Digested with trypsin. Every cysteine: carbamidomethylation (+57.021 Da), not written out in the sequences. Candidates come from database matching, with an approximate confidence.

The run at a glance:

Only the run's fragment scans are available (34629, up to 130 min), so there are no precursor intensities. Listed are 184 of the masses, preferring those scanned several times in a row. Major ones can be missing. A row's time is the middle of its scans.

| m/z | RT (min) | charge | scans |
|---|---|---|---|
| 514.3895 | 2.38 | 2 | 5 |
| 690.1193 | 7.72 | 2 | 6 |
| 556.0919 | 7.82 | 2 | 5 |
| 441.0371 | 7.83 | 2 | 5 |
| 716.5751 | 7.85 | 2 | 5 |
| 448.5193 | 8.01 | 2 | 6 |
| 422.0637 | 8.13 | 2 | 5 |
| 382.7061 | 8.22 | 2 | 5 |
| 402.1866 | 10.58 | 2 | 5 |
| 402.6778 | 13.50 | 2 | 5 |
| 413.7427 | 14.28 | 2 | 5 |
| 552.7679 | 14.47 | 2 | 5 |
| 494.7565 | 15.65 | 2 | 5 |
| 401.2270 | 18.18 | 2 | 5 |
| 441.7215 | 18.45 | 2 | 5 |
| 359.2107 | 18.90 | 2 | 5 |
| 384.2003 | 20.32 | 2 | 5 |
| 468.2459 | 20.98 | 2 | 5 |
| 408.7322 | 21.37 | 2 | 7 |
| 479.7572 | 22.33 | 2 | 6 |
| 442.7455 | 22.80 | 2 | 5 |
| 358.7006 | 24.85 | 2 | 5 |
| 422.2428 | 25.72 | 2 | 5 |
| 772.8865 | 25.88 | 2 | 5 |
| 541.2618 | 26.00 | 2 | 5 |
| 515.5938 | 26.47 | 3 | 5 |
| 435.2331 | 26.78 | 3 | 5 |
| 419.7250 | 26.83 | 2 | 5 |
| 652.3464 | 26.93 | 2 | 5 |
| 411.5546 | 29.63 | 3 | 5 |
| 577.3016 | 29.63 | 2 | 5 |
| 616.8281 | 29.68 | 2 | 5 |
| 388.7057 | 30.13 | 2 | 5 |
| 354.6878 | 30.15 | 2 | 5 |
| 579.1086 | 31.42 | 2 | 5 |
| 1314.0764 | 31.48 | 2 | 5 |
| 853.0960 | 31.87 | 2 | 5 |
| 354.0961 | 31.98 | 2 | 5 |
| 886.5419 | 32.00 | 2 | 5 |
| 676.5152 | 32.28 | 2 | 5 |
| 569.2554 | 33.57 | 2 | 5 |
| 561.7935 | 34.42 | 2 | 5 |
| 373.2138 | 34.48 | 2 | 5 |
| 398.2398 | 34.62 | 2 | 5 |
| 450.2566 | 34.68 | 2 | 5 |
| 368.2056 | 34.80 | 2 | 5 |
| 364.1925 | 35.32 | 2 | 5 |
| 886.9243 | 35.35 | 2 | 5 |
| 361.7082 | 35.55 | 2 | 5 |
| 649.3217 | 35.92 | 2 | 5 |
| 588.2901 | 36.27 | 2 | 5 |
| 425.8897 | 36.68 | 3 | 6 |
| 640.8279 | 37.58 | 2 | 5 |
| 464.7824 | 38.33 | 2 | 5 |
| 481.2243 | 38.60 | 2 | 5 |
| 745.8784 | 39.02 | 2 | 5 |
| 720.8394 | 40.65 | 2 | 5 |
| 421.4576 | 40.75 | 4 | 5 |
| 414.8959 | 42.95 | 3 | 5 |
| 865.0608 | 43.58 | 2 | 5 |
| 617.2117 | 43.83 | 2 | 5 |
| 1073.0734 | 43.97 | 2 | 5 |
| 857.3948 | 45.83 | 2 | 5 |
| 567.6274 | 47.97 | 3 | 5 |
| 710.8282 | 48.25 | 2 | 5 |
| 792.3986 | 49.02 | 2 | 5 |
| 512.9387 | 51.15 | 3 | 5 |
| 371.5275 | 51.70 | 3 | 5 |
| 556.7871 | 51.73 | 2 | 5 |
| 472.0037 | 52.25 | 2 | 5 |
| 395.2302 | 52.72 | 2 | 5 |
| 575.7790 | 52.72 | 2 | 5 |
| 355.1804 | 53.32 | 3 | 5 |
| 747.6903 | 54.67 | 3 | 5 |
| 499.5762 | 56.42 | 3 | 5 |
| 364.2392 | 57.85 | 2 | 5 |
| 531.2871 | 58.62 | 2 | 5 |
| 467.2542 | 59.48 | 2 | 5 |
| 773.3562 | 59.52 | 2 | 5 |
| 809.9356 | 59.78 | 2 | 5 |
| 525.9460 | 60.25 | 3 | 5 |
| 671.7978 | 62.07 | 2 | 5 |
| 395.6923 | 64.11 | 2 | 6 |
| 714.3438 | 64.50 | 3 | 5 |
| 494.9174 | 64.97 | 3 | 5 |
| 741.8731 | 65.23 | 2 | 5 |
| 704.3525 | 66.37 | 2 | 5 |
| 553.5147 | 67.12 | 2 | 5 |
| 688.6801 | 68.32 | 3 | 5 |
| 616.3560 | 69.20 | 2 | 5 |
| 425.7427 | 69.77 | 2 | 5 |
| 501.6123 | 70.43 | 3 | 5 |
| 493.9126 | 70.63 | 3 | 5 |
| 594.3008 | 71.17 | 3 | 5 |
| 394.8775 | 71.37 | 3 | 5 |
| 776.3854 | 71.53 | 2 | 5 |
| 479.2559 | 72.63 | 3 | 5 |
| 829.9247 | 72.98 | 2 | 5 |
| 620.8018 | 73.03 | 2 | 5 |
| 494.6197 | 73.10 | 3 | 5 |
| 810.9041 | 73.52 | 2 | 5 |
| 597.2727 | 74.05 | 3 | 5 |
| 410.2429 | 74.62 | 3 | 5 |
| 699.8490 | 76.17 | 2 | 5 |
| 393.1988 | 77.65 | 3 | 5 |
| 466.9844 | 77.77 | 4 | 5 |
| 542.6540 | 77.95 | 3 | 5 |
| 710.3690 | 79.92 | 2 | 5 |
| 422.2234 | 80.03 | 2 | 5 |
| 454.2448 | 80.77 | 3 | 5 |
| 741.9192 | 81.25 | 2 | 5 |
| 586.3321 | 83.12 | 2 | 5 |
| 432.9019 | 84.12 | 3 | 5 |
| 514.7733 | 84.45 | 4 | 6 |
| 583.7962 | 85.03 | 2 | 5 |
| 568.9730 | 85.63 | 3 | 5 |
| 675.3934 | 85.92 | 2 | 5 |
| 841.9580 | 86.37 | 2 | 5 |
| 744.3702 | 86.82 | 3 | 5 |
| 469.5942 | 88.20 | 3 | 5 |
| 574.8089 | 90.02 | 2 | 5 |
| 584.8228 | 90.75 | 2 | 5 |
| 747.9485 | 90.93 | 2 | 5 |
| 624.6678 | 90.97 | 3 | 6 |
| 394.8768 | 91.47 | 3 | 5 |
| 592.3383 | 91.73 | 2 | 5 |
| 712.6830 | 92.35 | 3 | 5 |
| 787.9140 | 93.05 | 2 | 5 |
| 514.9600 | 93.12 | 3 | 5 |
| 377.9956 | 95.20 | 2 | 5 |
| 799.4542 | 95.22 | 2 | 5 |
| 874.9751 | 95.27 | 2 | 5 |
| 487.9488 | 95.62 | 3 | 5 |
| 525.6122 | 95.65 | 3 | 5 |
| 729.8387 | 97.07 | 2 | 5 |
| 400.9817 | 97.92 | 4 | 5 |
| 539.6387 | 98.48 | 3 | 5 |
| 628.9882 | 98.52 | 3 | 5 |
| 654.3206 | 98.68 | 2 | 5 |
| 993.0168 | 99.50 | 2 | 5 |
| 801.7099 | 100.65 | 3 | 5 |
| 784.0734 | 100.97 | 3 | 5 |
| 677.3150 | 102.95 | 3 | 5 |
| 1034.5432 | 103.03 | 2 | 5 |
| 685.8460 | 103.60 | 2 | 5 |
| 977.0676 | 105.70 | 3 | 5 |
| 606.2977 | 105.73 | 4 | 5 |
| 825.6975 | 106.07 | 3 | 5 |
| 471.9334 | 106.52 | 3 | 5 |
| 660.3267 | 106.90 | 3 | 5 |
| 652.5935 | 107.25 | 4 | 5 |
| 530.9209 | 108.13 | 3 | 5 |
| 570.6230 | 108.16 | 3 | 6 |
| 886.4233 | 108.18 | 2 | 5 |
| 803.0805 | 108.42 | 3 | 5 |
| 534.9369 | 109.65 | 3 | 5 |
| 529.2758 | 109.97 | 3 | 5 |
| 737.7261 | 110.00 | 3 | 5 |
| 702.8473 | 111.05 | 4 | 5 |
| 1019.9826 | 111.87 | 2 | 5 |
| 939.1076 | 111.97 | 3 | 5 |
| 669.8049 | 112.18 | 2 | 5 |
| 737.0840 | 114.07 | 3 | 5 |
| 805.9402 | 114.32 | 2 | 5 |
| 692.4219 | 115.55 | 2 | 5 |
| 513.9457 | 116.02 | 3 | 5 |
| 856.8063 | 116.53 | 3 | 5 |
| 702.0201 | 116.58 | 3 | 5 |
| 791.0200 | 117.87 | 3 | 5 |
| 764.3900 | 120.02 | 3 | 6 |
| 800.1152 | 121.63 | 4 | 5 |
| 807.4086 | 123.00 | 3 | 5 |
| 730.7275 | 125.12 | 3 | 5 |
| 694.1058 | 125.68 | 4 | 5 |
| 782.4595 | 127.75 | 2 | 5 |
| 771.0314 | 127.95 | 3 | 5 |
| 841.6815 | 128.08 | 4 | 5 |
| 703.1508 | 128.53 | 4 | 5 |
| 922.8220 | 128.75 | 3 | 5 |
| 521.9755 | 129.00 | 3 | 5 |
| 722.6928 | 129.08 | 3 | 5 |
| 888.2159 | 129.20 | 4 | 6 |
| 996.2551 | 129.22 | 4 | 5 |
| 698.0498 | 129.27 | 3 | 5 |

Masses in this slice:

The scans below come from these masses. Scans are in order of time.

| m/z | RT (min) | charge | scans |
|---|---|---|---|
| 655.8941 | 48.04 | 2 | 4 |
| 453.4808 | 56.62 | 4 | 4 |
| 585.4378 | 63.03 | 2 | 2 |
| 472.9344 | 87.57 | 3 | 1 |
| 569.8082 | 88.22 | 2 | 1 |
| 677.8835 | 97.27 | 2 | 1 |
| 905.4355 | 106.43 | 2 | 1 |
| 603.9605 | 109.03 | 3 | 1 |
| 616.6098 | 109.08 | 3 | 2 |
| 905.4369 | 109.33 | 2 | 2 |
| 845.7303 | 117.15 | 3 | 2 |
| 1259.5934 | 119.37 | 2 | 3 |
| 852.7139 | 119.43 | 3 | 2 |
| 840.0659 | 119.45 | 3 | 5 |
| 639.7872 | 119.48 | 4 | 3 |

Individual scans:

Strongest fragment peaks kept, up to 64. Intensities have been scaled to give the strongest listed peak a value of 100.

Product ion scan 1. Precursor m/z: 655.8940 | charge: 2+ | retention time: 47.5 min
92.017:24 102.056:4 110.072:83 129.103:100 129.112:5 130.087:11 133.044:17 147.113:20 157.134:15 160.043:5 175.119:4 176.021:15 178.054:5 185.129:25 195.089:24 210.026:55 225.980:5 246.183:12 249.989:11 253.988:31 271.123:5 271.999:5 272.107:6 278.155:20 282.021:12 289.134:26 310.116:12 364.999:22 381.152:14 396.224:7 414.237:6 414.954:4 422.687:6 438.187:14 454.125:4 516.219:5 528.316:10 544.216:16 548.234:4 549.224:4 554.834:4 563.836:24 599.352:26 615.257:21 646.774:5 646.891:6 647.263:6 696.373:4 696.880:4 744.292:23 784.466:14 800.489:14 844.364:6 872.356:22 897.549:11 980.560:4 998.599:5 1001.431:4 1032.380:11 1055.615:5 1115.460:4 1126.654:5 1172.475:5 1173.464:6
ID: IAAGTLKPNQAVK (prob. 99%)
Identified fragments: 129.103 [y1-H2O], 130.087 [y1-NH3], 147.113 [y1], 157.134 [a2], 185.129 [b2], 246.183 [y2], 396.224 [b5-H2O], 414.237 [b5], 528.316 [y10 2+], 554.834 [y11-H2O 2+], 563.836 [y11 2+], 599.352 [y12 2+], 646.891 [p-H2O 2+], 784.466 [y7], 897.549 [y8], 998.599 [y9], 1055.615 [y10], 1126.654 [y11]
Probable second peptide in the scan: HGDAYAEQCKM/2 at m/z 655.27, with 195.089 [b2], 278.155 [y2], 310.116 [b3], 381.152 [b4], 438.187 [y3], 544.216 [b5], 615.257 [b6], 744.292 [b7], 872.356 [b8], 1032.380 [b9], 1172.475 [y10]

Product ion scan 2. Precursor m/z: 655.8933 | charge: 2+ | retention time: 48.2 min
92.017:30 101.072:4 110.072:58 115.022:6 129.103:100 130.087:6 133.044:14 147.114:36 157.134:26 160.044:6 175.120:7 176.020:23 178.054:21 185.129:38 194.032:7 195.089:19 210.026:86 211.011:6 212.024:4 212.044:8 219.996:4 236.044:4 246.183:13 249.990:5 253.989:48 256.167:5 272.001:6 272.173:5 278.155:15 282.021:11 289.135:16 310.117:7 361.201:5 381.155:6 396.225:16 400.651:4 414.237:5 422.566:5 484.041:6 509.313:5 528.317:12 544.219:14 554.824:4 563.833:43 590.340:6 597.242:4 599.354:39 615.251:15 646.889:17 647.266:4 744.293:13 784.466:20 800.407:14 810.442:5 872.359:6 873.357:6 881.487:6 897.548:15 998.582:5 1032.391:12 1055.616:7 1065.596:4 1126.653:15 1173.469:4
The same precursor as scan 1. Recurring here: scan 1's y7, y8, y9, y10, y10 2+, y11, y11 2+ and y12 2+.
ID: IAAGTLKPNQAVK (prob. 99%)
Identified fragments: 101.072 [immonium Q], 129.103 [y1-H2O], 130.087 [y1-NH3], 147.114 [y1], 157.134 [a2], 185.129 [b2], 246.183 [y2], 256.167 [b3], 396.225 [b5-H2O], 414.237 [b5], 509.313 [b6-H2O], 528.317 [y10 2+], 554.824 [y11-H2O 2+], 563.833 [y11 2+], 590.340 [y12-H2O 2+], 599.354 [y12 2+], 646.889 [p-H2O 2+], 784.466 [y7], 897.548 [y8], 998.582 [y9], 1055.616 [y10], 1065.596 [b11], 1126.653 [y11]
Probable second peptide in the scan: HGDAYAEQCKM/2 at m/z 655.27, with 195.089 [b2], 278.155 [y2], 310.117 [b3], 381.155 [b4], 544.219 [b5], 615.251 [b6], 744.293 [b7], 872.359 [b8], 1032.391 [b9]

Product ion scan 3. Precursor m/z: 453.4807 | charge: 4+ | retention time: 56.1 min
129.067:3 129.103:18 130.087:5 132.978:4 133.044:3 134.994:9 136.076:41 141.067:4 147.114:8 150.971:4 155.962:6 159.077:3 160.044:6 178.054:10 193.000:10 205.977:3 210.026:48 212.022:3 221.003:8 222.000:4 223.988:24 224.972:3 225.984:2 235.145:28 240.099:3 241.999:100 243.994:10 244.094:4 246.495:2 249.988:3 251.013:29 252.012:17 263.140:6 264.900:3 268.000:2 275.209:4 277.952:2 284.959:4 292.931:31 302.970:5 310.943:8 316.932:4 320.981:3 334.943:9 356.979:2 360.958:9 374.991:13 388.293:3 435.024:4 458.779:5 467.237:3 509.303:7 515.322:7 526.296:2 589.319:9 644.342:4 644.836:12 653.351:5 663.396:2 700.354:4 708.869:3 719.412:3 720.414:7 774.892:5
ID: YVGGEQCTGDKEVLKK (prob. 99%)
Identified fragments: 129.103 [y1-H2O], 130.087 [y1-NH3], 133.044 [immonium C(cam)], 136.076 [immonium Y], 147.114 [y1], 235.145 [a2], 244.094 [int GGE], 263.140 [b2], 275.209 [y2], 388.293 [y3], 458.779 [y8 2+], 509.303 [y9 2+], 589.319 [y10 2+], 644.342 [y11-H2O 2+], 644.836 [y11-NH3 2+], 653.351 [y11 2+], 708.869 [y12-H2O 2+], 774.892 [y14 2+]

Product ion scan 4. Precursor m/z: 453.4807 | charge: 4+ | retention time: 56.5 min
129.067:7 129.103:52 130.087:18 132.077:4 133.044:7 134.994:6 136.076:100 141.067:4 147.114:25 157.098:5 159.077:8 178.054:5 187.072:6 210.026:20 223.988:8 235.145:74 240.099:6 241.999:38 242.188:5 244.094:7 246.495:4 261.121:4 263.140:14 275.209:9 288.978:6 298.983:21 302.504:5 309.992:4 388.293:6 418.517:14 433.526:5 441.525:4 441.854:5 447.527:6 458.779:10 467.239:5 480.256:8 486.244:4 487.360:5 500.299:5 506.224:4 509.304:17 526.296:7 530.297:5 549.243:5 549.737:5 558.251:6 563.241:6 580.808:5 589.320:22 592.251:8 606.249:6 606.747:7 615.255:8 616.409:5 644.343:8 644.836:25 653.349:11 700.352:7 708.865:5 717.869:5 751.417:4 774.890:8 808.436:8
Same precursor as scan 3 and at about the same time. Recurring here: scan 3's y1, y2, y3, y8 2+, y9 2+, y10 2+, y11 2+ and y14 2+.
ID: YVGGEQCTGDKEVLKK (prob. 99%)
Identified fragments: 129.103 [y1-H2O], 130.087 [y1-NH3], 133.044 [immonium C(cam)], 136.076 [immonium Y], 141.067 [int TG-H2O], 147.114 [y1], 157.098 [int VG], 159.077 [int TG], 187.072 [int GE], 235.145 [a2], 242.188 [int LK], 244.094 [int GGE], 263.140 [b2], 275.209 [y2], 388.293 [y3], 458.779 [y8 2+], 487.360 [y4], 500.299 [y9-H2O 2+], 506.224 [b5], 509.304 [y9 2+], 580.808 [y10-NH3 2+], 589.320 [y10 2+], 616.409 [y5], 644.343 [y11-H2O 2+], 644.836 [y11-NH3 2+], 653.349 [y11 2+], 708.865 [y12-H2O 2+], 717.869 [y12 2+], 774.890 [y14 2+]

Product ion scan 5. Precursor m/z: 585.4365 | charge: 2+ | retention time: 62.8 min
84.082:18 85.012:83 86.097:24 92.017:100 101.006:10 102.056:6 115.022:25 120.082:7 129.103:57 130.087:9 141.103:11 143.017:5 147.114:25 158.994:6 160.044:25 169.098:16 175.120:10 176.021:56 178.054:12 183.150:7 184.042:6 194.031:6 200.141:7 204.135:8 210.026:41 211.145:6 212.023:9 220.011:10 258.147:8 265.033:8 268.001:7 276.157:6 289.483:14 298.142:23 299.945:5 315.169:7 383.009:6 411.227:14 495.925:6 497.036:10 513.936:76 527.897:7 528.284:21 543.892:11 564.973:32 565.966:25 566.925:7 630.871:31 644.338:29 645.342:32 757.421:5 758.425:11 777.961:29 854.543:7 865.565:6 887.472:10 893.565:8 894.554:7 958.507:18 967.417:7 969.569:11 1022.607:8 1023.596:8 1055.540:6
ID: none found

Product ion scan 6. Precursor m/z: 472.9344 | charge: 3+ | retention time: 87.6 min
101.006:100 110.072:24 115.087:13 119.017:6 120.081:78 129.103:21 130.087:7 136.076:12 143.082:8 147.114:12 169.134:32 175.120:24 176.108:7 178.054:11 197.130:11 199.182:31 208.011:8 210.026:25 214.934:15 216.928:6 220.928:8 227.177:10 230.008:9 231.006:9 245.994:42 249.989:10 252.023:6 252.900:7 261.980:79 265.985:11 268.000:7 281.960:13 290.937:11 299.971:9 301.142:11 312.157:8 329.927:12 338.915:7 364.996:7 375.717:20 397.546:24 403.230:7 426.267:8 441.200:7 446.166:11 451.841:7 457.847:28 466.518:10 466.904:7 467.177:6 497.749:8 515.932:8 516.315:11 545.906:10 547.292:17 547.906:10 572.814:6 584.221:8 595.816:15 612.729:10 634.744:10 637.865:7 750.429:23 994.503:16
ID: LLPVDEPHLIDR (prob. 99%)
Identified fragments: 110.072 [immonium H], 175.120 [y1], 199.182 [a2], 227.177 [b2], 312.157 [int PVD], 375.717 [y6 2+], 397.546 [y10 3+], 403.230 [y3], 441.200 [int PVDE], 497.749 [y8 2+], 516.315 [y4], 547.292 [y9 2+], 595.816 [y10 2+], 750.429 [y6], 994.503 [y8]

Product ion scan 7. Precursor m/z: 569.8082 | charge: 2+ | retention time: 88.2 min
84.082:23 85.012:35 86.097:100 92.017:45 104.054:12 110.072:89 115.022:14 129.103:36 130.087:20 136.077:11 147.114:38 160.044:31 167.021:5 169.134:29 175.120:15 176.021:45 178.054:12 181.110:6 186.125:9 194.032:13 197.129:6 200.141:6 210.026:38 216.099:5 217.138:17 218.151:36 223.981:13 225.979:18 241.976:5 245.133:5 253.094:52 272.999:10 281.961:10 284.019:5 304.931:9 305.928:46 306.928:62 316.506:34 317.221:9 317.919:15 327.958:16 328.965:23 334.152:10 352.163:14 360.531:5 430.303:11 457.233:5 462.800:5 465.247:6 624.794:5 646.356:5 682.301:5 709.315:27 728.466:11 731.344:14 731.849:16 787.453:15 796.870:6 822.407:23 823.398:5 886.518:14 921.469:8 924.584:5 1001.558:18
ID: HDVIEDLVAK (prob. 99%)
Identified fragments: 84.082 [immonium K-NH3], 86.097 [immonium L/I], 110.072 [immonium H], 129.103 [y1-H2O], 130.087 [y1-NH3], 147.114 [y1], 200.141 [y2-H2O], 218.151 [y2], 253.094 [b2], 317.221 [y3], 334.152 [b3-H2O], 352.163 [b3], 430.303 [y4], 457.233 [int DVIE], 465.247 [b4], 709.315 [b6], 787.453 [y7], 822.407 [b7], 886.518 [y8], 921.469 [b8], 1001.558 [y9]

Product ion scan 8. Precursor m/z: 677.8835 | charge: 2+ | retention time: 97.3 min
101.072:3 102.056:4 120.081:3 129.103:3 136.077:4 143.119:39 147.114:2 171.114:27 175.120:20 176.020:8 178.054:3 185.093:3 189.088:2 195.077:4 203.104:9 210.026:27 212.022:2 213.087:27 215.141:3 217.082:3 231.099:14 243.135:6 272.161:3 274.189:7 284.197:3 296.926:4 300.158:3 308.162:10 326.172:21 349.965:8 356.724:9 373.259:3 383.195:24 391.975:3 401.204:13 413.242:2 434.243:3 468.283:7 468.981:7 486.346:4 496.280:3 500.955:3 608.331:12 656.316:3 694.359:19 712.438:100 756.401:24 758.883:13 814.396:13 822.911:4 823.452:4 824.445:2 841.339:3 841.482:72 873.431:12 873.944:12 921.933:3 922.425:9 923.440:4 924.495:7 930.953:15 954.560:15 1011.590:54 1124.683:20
ID: ETLGIEPELVVR (prob. 99%)
Identified fragments: 102.056 [a1], 143.119 [int LG-CO], 171.114 [int LG], 175.120 [y1], 203.104 [a2], 213.087 [b2-H2O], 215.141 [int TL], 231.099 [b2], 243.135 [int IE], 272.161 [int TLG], 274.189 [y2], 284.197 [int LGI], 300.158 [int GIE], 326.172 [b3-H2O], 356.724 [y6 2+], 373.259 [y3], 383.195 [b4-H2O], 401.204 [b4], 413.242 [int LGIE], 486.346 [y4], 496.280 [b5-H2O], 712.438 [y6], 841.482 [y7], 954.560 [y8], 1011.590 [y9], 1124.683 [y10]

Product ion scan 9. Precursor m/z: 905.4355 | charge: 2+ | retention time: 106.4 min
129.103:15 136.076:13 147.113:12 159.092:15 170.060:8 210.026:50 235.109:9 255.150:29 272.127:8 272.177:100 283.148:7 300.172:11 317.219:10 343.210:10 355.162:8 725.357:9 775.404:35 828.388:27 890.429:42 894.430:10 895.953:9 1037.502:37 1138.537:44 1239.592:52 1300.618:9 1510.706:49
ID: WLDGVTTFDGGDASAAVK (prob. 90%)
Identified fragments: 129.103 [y1-H2O], 147.113 [y1], 159.092 [immonium W], 272.127 [int DGV], 272.177 [a2], 300.172 [b2], 317.219 [y3], 775.404 [y9], 890.429 [y10], 1037.502 [y11], 1138.537 [y12], 1239.592 [y13], 1510.706 [y16]

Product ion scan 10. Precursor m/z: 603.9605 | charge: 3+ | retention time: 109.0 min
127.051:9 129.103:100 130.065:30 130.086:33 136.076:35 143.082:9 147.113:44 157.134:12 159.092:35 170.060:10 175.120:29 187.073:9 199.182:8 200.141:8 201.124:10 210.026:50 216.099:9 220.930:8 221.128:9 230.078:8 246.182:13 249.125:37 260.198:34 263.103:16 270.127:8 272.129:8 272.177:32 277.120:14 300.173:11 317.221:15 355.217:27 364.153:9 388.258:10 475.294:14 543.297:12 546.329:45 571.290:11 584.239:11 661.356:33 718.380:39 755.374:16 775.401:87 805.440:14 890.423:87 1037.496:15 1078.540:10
Same neutral mass as scan 9, in a different charge state, but 3 min later. Shared peaks include scan 9's b2, y1, y3, y9, y10 and y11.
ID: WLDGVTTFDGGDASAAVK (prob. 99%)
Identified fragments: 129.103 [y1-H2O], 130.086 [y1-NH3], 143.082 [int AA], 147.113 [y1], 159.092 [immonium W], 187.073 [int DA], 201.124 [int VT], 221.128 [int TF-CO], 230.078 [int DGG], 246.182 [y2], 249.125 [int TF], 263.103 [int FD], 272.177 [a2], 300.173 [b2], 317.221 [y3], 364.153 [int TFD], 388.258 [y4], 475.294 [y5], 543.297 [a5], 546.329 [y6], 571.290 [b5], 661.356 [y7], 718.380 [y8], 755.374 [b7-H2O], 775.401 [y9], 890.423 [y10], 1037.496 [y11]

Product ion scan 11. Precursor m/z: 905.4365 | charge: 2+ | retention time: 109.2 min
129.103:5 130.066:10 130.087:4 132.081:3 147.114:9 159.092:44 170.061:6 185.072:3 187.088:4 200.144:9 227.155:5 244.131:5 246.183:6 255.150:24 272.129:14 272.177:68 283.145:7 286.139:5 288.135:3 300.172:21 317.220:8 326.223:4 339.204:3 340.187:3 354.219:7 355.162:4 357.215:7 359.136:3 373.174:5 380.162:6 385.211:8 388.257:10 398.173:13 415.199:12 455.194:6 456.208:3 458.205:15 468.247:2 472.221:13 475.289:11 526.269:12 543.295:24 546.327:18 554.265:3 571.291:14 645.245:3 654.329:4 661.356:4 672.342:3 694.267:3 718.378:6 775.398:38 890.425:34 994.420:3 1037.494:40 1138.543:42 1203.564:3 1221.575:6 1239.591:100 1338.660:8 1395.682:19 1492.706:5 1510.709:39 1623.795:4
The same neutral mass as scan 10, in a different charge state and at about the same time. Recurring here: scan 10's y4, y5, y6, y7, y8, y9, y10 and y11.
ID: WLDGVTTFDGGDASAAVK (prob. 99%)
Identified fragments: 129.103 [y1-H2O], 130.087 [y1-NH3], 147.114 [y1], 159.092 [immonium W], 246.183 [y2], 272.177 [a2], 286.139 [int LDG], 300.172 [b2], 317.220 [y3], 373.174 [int DGVT], 385.211 [int LDGV], 388.257 [y4], 415.199 [b3], 472.221 [b4], 475.289 [y5], 543.295 [a5], 546.327 [y6], 571.291 [b5], 654.329 [b6-H2O], 661.356 [y7], 672.342 [b6], 718.378 [y8], 775.398 [y9], 890.425 [y10], 1037.494 [y11], 1138.543 [y12], 1221.575 [y13-H2O], 1239.591 [y13], 1338.660 [y14], 1395.682 [y15], 1492.706 [y16-H2O], 1510.709 [y16], 1623.795 [y17]

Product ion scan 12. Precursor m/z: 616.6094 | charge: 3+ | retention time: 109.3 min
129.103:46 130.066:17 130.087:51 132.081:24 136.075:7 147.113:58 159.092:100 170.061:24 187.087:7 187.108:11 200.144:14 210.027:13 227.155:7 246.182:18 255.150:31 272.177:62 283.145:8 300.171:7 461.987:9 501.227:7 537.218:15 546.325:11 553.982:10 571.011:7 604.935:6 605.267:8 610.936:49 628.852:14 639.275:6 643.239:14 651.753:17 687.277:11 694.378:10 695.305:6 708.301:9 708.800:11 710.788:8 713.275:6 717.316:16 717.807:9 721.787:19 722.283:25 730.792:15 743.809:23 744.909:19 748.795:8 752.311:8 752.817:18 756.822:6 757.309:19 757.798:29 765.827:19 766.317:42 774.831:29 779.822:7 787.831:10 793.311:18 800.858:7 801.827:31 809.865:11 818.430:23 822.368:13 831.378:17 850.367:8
ID: WLDGVTTFDGGDASAAVK with a calcium ion in place of two protons (+37.947 Da) (unlocalised) (prob. 40%)
Identified fragments: 129.103 [y1-H2O], 130.087 [y1-NH3], 147.113 [y1], 159.092 [immonium W], 246.182 [y2], 272.177 [a2], 300.171 [b2], 546.325 [y6], 610.936 [p-NH3 3+], 639.275 [y13 2+], 708.800 [y15-NH3 2+], 717.316 [y15 2+], 765.827 [y16-H2O 2+], 766.317 [y16-NH3 2+], 774.831 [y16 2+], 822.368 [y17-H2O 2+], 831.378 [y17 2+]

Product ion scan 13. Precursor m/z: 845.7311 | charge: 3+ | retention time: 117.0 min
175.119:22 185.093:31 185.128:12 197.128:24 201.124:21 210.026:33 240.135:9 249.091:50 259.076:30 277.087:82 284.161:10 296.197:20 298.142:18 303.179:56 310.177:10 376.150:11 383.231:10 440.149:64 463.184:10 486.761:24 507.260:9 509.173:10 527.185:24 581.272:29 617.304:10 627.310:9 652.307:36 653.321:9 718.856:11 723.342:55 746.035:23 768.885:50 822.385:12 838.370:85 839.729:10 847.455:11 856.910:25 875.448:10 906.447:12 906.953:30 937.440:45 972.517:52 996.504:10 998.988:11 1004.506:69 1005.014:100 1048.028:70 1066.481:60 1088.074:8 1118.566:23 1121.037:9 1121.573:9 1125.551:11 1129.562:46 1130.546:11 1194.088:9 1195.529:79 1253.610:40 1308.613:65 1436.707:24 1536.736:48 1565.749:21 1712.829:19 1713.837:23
ID: M[+15.9949]EYSPVVFEKLEEVDAAYDAGR selected as M+1 (prob. 99%)
Identified fragments: 175.119 [y1], 185.093 [int SP], 197.128 [int PV], 249.091 [a2], 259.076 [b2-H2O], 277.087 [b2], 284.161 [int SPV], 296.197 [int PVV], 303.179 [y3], 376.150 [b3-CH4SO], 383.231 [int SPVV], 440.149 [b3], 463.184 [b4-CH4SO], 509.173 [b4-H2O], 527.185 [b4], 581.272 [y5], 652.307 [y6], 718.856 [y13 2+], 723.342 [y7], 822.385 [b7], 838.370 [y8], 839.729 [p-NH3 3+], 856.910 [y15 2+], 906.447 [y16 2+], 906.953 [y16 2+ isotope], 937.440 [y9], 1004.506 [y18 2+], 1005.014 [y18 2+ isotope], 1048.028 [y19 2+], 1066.481 [y10], 1121.037 [y20-NH3 2+], 1129.562 [y20 2+], 1194.088 [y21 2+], 1195.529 [y11], 1308.613 [y12], 1436.707 [y13], 1565.749 [y14], 1712.829 [y15], 1713.837 [y15 isotope]

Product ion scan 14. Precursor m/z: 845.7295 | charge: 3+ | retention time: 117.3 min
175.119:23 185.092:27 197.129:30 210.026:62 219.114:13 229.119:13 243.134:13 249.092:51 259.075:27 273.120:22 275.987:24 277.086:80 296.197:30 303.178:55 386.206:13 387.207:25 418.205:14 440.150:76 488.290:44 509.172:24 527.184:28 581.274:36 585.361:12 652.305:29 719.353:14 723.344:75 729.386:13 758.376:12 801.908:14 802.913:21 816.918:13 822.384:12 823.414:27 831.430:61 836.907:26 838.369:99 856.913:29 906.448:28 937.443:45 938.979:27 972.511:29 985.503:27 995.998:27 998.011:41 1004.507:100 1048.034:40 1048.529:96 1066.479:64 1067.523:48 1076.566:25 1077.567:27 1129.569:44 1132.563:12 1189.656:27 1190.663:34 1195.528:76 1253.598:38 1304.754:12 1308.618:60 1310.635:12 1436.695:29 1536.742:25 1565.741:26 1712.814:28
ID: M[+15.9949]EYSPVVFEKLEEVDAAYDAGR selected as M+1 (prob. 99%)
Identified fragments: 175.119 [y1], 185.092 [int SP], 197.129 [int PV], 229.119 [int EV], 243.134 [int LE], 249.092 [a2], 259.075 [b2-H2O], 277.086 [b2], 296.197 [int PVV], 303.178 [y3], 418.205 [y4], 440.150 [b3], 509.172 [b4-H2O], 527.184 [b4], 581.274 [y5], 652.305 [y6], 723.344 [y7], 758.376 [b7-CH4SO], 822.384 [b7], 838.369 [y8], 856.913 [y15 2+], 906.448 [y16 2+], 937.443 [y9], 995.998 [y18-NH3 2+], 1004.507 [y18 2+], 1048.034 [y19 2+], 1048.529 [y19 2+ isotope], 1066.479 [y10], 1129.569 [y20 2+], 1195.528 [y11], 1308.618 [y12], 1436.695 [y13], 1565.741 [y14], 1712.814 [y15]

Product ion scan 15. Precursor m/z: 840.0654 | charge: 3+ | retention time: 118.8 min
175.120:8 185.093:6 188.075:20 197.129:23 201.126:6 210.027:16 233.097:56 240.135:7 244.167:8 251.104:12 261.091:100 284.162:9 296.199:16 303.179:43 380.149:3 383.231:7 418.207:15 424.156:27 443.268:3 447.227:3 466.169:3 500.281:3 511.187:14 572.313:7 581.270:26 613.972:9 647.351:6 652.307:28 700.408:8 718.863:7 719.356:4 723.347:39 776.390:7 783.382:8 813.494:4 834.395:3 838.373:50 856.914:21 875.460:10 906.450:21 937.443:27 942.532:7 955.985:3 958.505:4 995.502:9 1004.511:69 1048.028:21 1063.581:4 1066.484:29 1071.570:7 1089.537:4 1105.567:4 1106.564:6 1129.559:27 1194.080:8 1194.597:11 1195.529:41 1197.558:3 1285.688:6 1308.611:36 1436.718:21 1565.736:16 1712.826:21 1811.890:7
ID: MEYSPVVFEKLEEVDAAYDAGR (prob. 99%)
Identified fragments: 175.120 [y1], 185.093 [int SP], 197.129 [int PV], 233.097 [a2], 251.104 [int YS], 261.091 [b2], 284.162 [int SPV], 296.199 [int PVV], 303.179 [y3], 380.149 [int EYS], 383.231 [int SPVV], 418.207 [y4], 424.156 [b3], 443.268 [int PVVF], 447.227 [int YSPV], 511.187 [b4], 572.313 [int PVVFE], 581.270 [y5], 652.307 [y6], 700.408 [int PVVFEK], 718.863 [y13 2+], 723.347 [y7], 783.382 [y14 2+], 834.395 [p-NH3 3+], 838.373 [y8], 856.914 [y15 2+], 906.450 [y16 2+], 937.443 [y9], 955.985 [y17 2+], 995.502 [y18-H2O 2+], 1004.511 [y18 2+], 1048.028 [y19 2+], 1066.484 [y10], 1129.559 [y20 2+], 1194.080 [y21 2+], 1195.529 [y11], 1308.611 [y12], 1436.718 [y13], 1712.826 [y15], 1811.890 [y16]

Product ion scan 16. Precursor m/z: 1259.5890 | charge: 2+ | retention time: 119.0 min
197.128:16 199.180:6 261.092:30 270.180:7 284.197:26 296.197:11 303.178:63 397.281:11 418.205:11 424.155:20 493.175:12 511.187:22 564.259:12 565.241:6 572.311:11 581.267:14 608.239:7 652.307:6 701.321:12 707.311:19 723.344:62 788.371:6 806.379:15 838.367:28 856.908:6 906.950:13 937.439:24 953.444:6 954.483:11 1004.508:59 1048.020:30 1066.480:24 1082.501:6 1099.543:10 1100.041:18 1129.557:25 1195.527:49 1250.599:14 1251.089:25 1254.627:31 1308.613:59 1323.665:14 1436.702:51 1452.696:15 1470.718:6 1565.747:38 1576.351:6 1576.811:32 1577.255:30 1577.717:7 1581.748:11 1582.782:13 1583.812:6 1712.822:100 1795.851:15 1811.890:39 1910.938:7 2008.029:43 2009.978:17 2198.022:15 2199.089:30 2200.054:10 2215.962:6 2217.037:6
Same neutral mass as scan 15, at another charge and at about the same time. Shared peaks include that scan's y12, y13, y15, y15 2+, y16, y18 2+, y19 2+ and y20 2+.
ID: MEYSPVVFEKLEEVDAAYDAGR (prob. 99%)
Identified fragments: 197.128 [int PV], 261.092 [b2], 296.197 [int PVV], 303.178 [y3], 418.205 [y4], 424.155 [b3], 493.175 [b4-H2O], 511.187 [b4], 572.311 [int PVVFE], 581.267 [y5], 608.239 [b5], 652.307 [y6], 707.311 [b6], 723.344 [y7], 788.371 [b7-H2O], 806.379 [b7], 838.367 [y8], 856.908 [y15 2+], 937.439 [y9], 953.444 [b8], 1004.508 [y18 2+], 1048.020 [y19 2+], 1066.480 [y10], 1082.501 [b9], 1129.557 [y20 2+], 1195.527 [y11], 1250.599 [p-H2O 2+], 1251.089 [p-NH3 2+], 1308.613 [y12], 1323.665 [b11], 1436.702 [y13], 1452.696 [b12], 1565.747 [y14], 1581.748 [b13], 1712.822 [y15], 1795.851 [b15], 1811.890 [y16], 1910.938 [y17], 2008.029 [y18], 2198.022 [b19-H2O]

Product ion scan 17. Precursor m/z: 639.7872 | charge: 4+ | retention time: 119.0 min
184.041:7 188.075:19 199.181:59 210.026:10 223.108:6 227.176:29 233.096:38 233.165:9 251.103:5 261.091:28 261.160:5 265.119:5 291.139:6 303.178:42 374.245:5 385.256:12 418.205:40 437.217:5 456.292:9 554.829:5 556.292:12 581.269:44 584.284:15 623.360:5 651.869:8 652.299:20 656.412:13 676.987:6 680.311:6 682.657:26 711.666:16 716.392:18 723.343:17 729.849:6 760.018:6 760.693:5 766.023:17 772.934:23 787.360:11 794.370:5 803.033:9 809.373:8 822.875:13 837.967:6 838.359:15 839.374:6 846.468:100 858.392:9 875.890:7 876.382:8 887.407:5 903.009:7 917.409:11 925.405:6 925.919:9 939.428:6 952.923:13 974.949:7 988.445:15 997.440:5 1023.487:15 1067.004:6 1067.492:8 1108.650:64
Against scan 15, this peptide measures about 37.95 Da heavier. Recurring here: scan 15's b2, y3, y4, y5, y6 and y7. Moved by the same mass, divided by the ion's charge: scan 15's y15 2+ to 875.890, y17 2+ to 974.949, y18 2+ to 1023.487, y19 2+ to 1067.004.
ID: MEYSPVVFEKLEEVDAAYDAGR + a calcium ion in place of two protons (+37.947 Da) (site open) (prob. 90%)
Identified fragments: 233.096 [a2], 261.091 [b2], 291.139 [y5 2+], 303.178 [y3], 418.205 [y4], 581.269 [y5], 652.299 [y6], 682.657 [y18 3+], 711.666 [y19 3+], 723.343 [y7], 766.023 [y20 3+], 875.890 [y15 2+], 917.409 [b15 2+], 952.923 [b16 2+], 974.949 [y17 2+], 988.445 [b17 2+], 1023.487 [y18 2+], 1067.004 [y19 2+]

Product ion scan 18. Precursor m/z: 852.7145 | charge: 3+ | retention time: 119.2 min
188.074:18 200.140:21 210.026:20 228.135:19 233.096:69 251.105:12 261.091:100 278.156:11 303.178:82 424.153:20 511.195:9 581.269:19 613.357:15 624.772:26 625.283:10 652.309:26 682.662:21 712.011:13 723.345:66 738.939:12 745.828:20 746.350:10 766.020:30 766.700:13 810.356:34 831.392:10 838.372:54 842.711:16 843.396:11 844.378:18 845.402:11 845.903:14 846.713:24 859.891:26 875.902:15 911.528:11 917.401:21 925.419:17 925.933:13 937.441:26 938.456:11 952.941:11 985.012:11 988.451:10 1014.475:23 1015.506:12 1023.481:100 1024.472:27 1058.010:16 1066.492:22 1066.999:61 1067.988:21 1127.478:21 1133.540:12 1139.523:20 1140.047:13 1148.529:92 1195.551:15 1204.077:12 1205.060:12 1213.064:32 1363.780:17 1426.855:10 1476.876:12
The same neutral mass as scan 17, at another charge and at about the same time. A modification may sit on another residue here, which would move the fragments between the two sites. Recurring here: that scan's b17 2+, y3, y5, y6, y7, y18 2+, y19 2+ and y20 3+.
ID: MEYSPVVFEKLEEVDAAYDAGR + a calcium ion in place of two protons (+37.947 Da) (site open) (prob. 90%)
Identified fragments: 233.096 [a2], 251.105 [int YS], 261.091 [b2], 303.178 [y3], 424.153 [b3], 581.269 [y5], 624.772 [b10 2+], 652.309 [y6], 723.345 [y7], 745.828 [b12 2+], 766.020 [y20 3+], 810.356 [b13 2+], 838.372 [y8], 846.713 [p-H2O 3+], 859.891 [b14 2+], 917.401 [b15 2+], 925.419 [y16 2+], 937.441 [y9], 988.451 [b17 2+], 1014.475 [y18-H2O 2+], 1023.481 [y18 2+], 1066.492 [y10], 1066.999 [y19 2+], 1127.478 [b19 2+], 1139.523 [y20-H2O 2+], 1148.529 [y20 2+], 1213.064 [y21 2+]

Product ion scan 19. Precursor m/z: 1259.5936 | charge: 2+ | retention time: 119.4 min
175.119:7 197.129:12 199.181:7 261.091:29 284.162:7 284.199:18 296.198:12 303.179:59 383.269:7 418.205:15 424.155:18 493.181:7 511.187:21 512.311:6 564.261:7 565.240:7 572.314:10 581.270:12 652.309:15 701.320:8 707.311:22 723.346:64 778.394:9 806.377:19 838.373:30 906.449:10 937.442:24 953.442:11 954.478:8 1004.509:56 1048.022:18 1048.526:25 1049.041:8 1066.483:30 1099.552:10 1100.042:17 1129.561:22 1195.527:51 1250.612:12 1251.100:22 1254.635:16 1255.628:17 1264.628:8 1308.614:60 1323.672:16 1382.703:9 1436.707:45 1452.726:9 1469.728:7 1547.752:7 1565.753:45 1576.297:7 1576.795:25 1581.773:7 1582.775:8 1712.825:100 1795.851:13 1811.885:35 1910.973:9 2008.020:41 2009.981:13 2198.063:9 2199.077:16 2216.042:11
Same neutral mass as scan 15, at another charge. The peaks in common include that scan's y12, y13, y15, y16, y16 2+, y18 2+, y19 2+ and y20 2+.
ID: MEYSPVVFEKLEEVDAAYDAGR (prob. 99%)
Identified fragments: 175.119 [y1], 197.129 [int PV], 261.091 [b2], 284.162 [int SPV], 296.198 [int PVV], 303.179 [y3], 418.205 [y4], 424.155 [b3], 493.181 [b4-H2O], 511.187 [b4], 572.314 [int PVVFE], 581.270 [y5], 652.309 [y6], 707.311 [b6], 723.346 [y7], 806.377 [b7], 838.373 [y8], 906.449 [y16 2+], 937.442 [y9], 953.442 [b8], 1004.509 [y18 2+], 1048.022 [y19 2+], 1048.526 [y19 2+ isotope], 1066.483 [y10], 1129.561 [y20 2+], 1195.527 [y11], 1308.614 [y12], 1323.672 [b11], 1436.707 [y13], 1452.726 [b12], 1547.752 [y14-H2O], 1565.753 [y14], 1581.773 [b13], 1582.775 [b13 isotope], 1712.825 [y15], 1795.851 [b15], 1811.885 [y16], 1910.973 [y17], 2008.020 [y18], 2216.042 [b19]

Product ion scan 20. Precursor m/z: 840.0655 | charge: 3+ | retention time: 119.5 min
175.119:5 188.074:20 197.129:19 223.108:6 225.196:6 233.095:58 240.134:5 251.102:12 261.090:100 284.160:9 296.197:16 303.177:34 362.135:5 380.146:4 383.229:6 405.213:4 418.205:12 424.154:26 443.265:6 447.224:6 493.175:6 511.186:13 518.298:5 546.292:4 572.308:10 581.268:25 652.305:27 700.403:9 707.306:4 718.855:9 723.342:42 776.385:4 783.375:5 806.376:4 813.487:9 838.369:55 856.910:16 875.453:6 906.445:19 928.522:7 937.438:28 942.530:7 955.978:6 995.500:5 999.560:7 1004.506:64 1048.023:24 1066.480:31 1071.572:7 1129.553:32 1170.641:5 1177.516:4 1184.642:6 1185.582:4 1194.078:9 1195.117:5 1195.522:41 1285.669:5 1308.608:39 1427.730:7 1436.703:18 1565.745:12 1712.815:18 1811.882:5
The same precursor as scan 15. The peaks in common include scan 15's y15 2+, y16, y16 2+, y17 2+, y18 2+, y19 2+, y20 2+ and y21 2+.
ID: MEYSPVVFEKLEEVDAAYDAGR (prob. 99%)
Identified fragments: 175.119 [y1], 197.129 [int PV], 223.108 [int YS-CO], 233.095 [a2], 251.102 [int YS], 261.090 [b2], 284.160 [int SPV], 296.197 [int PVV], 303.177 [y3], 362.135 [int EYS-H2O], 380.146 [int EYS], 383.229 [int SPVV], 405.213 [int FEK], 418.205 [y4], 424.154 [b3], 443.265 [int PVVF], 447.224 [int YSPV], 493.175 [b4-H2O], 511.186 [b4], 518.298 [int FEKL], 572.308 [int PVVFE], 581.268 [y5], 652.305 [y6], 700.403 [int PVVFEK], 707.306 [b6], 718.855 [y13 2+], 723.342 [y7], 783.375 [y14 2+], 806.376 [b7], 838.369 [y8], 856.910 [y15 2+], 906.445 [y16 2+], 937.438 [y9], 955.978 [y17 2+], 995.500 [y18-H2O 2+], 1004.506 [y18 2+], 1048.023 [y19 2+], 1066.480 [y10], 1129.553 [y20 2+], 1177.516 [y11-H2O], 1194.078 [y21 2+], 1195.522 [y11], 1308.608 [y12], 1436.703 [y13], 1565.745 [y14], 1712.815 [y15], 1811.882 [y16]

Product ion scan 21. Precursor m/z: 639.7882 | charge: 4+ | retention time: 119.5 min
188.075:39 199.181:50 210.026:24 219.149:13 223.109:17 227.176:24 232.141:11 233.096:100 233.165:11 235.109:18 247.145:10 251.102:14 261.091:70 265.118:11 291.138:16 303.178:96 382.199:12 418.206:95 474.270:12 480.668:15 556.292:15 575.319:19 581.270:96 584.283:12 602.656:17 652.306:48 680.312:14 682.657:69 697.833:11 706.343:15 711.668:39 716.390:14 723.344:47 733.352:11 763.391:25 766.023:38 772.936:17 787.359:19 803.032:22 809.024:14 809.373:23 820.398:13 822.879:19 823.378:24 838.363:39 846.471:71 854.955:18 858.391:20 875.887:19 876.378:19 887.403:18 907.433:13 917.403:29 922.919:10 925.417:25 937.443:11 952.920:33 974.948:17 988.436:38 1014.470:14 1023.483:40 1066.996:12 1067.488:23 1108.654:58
The same neutral mass as scan 18, in a different charge state and at about the same time. A modification may sit on another residue here, which would move the fragments between the two sites. The peaks in common include scan 18's y5, y6, y7, y9, y16 2+, y18 2+, y19 2+ and y20 3+.
ID: MEYSPVVFEKLEEVDAAYDAGR plus a calcium ion in place of two protons (+37.947 Da), site not determined (prob. 90%)
Identified fragments: 219.149 [int VF-CO], 223.109 [int YS-CO], 232.141 [y2], 233.096 [a2], 235.109 [int AY], 247.145 [int VF], 251.102 [int YS], 261.091 [b2], 291.138 [y5 2+], 303.178 [y3], 418.206 [y4], 581.270 [y5], 652.306 [y6], 682.657 [y18 3+], 711.668 [y19 3+], 723.344 [y7], 766.023 [y20 3+], 875.887 [y15 2+], 917.403 [b15 2+], 925.417 [y16 2+], 937.443 [y9], 952.920 [b16 2+], 974.948 [y17 2+], 988.436 [b17 2+], 1014.470 [y18-H2O 2+], 1023.483 [y18 2+], 1066.996 [y19 2+], 1067.488 [y19 2+ isotope]

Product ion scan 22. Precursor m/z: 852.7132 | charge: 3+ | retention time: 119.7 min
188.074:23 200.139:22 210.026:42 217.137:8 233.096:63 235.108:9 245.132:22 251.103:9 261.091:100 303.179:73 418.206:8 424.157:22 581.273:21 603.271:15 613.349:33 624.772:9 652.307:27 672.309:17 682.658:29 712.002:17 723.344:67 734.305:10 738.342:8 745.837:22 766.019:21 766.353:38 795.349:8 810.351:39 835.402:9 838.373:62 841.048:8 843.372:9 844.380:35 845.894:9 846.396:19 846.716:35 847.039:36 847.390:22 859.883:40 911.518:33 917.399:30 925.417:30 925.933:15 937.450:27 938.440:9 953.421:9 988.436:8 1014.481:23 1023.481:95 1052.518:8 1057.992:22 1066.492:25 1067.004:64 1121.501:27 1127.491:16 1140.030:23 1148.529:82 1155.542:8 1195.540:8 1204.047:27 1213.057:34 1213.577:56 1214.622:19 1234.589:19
The same neutral mass as scan 17, at another charge. A modification may sit on another residue here, which would move the fragments between the two sites. Recurring here: that scan's y3, y4, y5, y6, y7, y18 2+, y19 2+ and y20 3+.
ID: MEYSPVVFEKLEEVDAAYDAGR with a calcium ion in place of two protons (+37.947 Da); the site is not settled (prob. 90%)
Identified fragments: 233.096 [a2], 235.108 [int AY], 251.103 [int YS], 261.091 [b2], 303.179 [y3], 418.206 [y4], 424.157 [b3], 581.273 [y5], 624.772 [b10 2+], 652.307 [y6], 672.309 [b11-H2O 2+], 723.344 [y7], 745.837 [b12 2+], 766.019 [y20 3+], 766.353 [y20 3+ isotope], 810.351 [b13 2+], 838.373 [y8], 846.716 [p-H2O 3+], 847.039 [p-NH3 3+], 859.883 [b14 2+], 917.399 [b15 2+], 925.417 [y16 2+], 937.450 [y9], 988.436 [b17 2+], 1014.481 [y18-H2O 2+], 1023.481 [y18 2+], 1057.992 [y19-H2O 2+], 1066.492 [y10], 1067.004 [y19 2+], 1127.491 [b19 2+], 1140.030 [y20-NH3 2+], 1148.529 [y20 2+], 1195.540 [y11], 1204.047 [y21-H2O 2+], 1213.057 [y21 2+]

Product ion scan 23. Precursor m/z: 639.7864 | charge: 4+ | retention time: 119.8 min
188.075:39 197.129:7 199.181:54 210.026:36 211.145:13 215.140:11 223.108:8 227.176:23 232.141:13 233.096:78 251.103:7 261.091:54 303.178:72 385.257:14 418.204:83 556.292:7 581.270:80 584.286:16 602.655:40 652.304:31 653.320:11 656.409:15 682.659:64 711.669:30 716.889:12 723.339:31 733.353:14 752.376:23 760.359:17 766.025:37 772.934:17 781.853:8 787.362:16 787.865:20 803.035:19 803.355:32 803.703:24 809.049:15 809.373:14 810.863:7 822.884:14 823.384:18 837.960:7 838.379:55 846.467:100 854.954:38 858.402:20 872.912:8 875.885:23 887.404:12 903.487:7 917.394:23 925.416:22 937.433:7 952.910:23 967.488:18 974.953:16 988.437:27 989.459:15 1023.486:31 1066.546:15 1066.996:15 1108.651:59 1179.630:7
Same neutral mass as scan 22, in a different charge state and at about the same time. Shared peaks include that scan's y6, y7, y8, y9, y16 2+, y18 2+, y19 2+ and y20 3+.
ID: MEYSPVVFEKLEEVDAAYDAGR and a calcium ion in place of two protons (+37.947 Da), position not fixed by the fragments (prob. 90%)
Identified fragments: 197.129 [int PV], 223.108 [int YS-CO], 232.141 [y2], 233.096 [a2], 251.103 [int YS], 261.091 [b2], 303.178 [y3], 418.204 [y4], 581.270 [y5], 652.304 [y6], 682.659 [y18 3+], 711.669 [y19 3+], 723.339 [y7], 766.025 [y20 3+], 809.049 [y21 3+], 838.379 [y8], 875.885 [y15 2+], 917.394 [b15 2+], 925.416 [y16 2+], 937.433 [y9], 952.910 [b16 2+], 974.953 [y17 2+], 988.437 [b17 2+], 1023.486 [y18 2+], 1066.996 [y19 2+]

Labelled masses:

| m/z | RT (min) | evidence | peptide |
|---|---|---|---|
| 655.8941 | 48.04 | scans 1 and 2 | IAAGTLKPNQAVK |
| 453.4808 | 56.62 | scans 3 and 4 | YVGGEQCTGDKEVLKK |
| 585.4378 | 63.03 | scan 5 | unassigned |
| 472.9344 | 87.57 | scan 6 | LLPVDEPHLIDR |
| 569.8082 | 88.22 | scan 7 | HDVIEDLVAK |
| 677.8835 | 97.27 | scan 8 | ETLGIEPELVVR |
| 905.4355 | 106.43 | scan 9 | WLDGVTTFDGGDASAAVK |
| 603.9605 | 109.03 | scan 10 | WLDGVTTFDGGDASAAVK |
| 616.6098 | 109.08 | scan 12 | WLDGVTTFDGGDASAAVK, carrying a calcium ion in place of two protons (+37.947 Da) at an undetermined site (only a guess) |
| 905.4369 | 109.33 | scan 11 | WLDGVTTFDGGDASAAVK |
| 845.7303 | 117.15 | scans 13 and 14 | M[+15.9949]EYSPVVFEKLEEVDAAYDAGR selected as M+1 |
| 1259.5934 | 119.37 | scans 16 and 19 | MEYSPVVFEKLEEVDAAYDAGR |
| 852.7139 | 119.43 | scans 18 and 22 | MEYSPVVFEKLEEVDAAYDAGR, carrying a calcium ion in place of two protons (+37.947 Da) at an undetermined site |
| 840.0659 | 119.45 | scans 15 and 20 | MEYSPVVFEKLEEVDAAYDAGR |
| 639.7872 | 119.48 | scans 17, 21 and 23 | MEYSPVVFEKLEEVDAAYDAGR with a calcium ion in place of two protons (+37.947 Da); the site is not settled |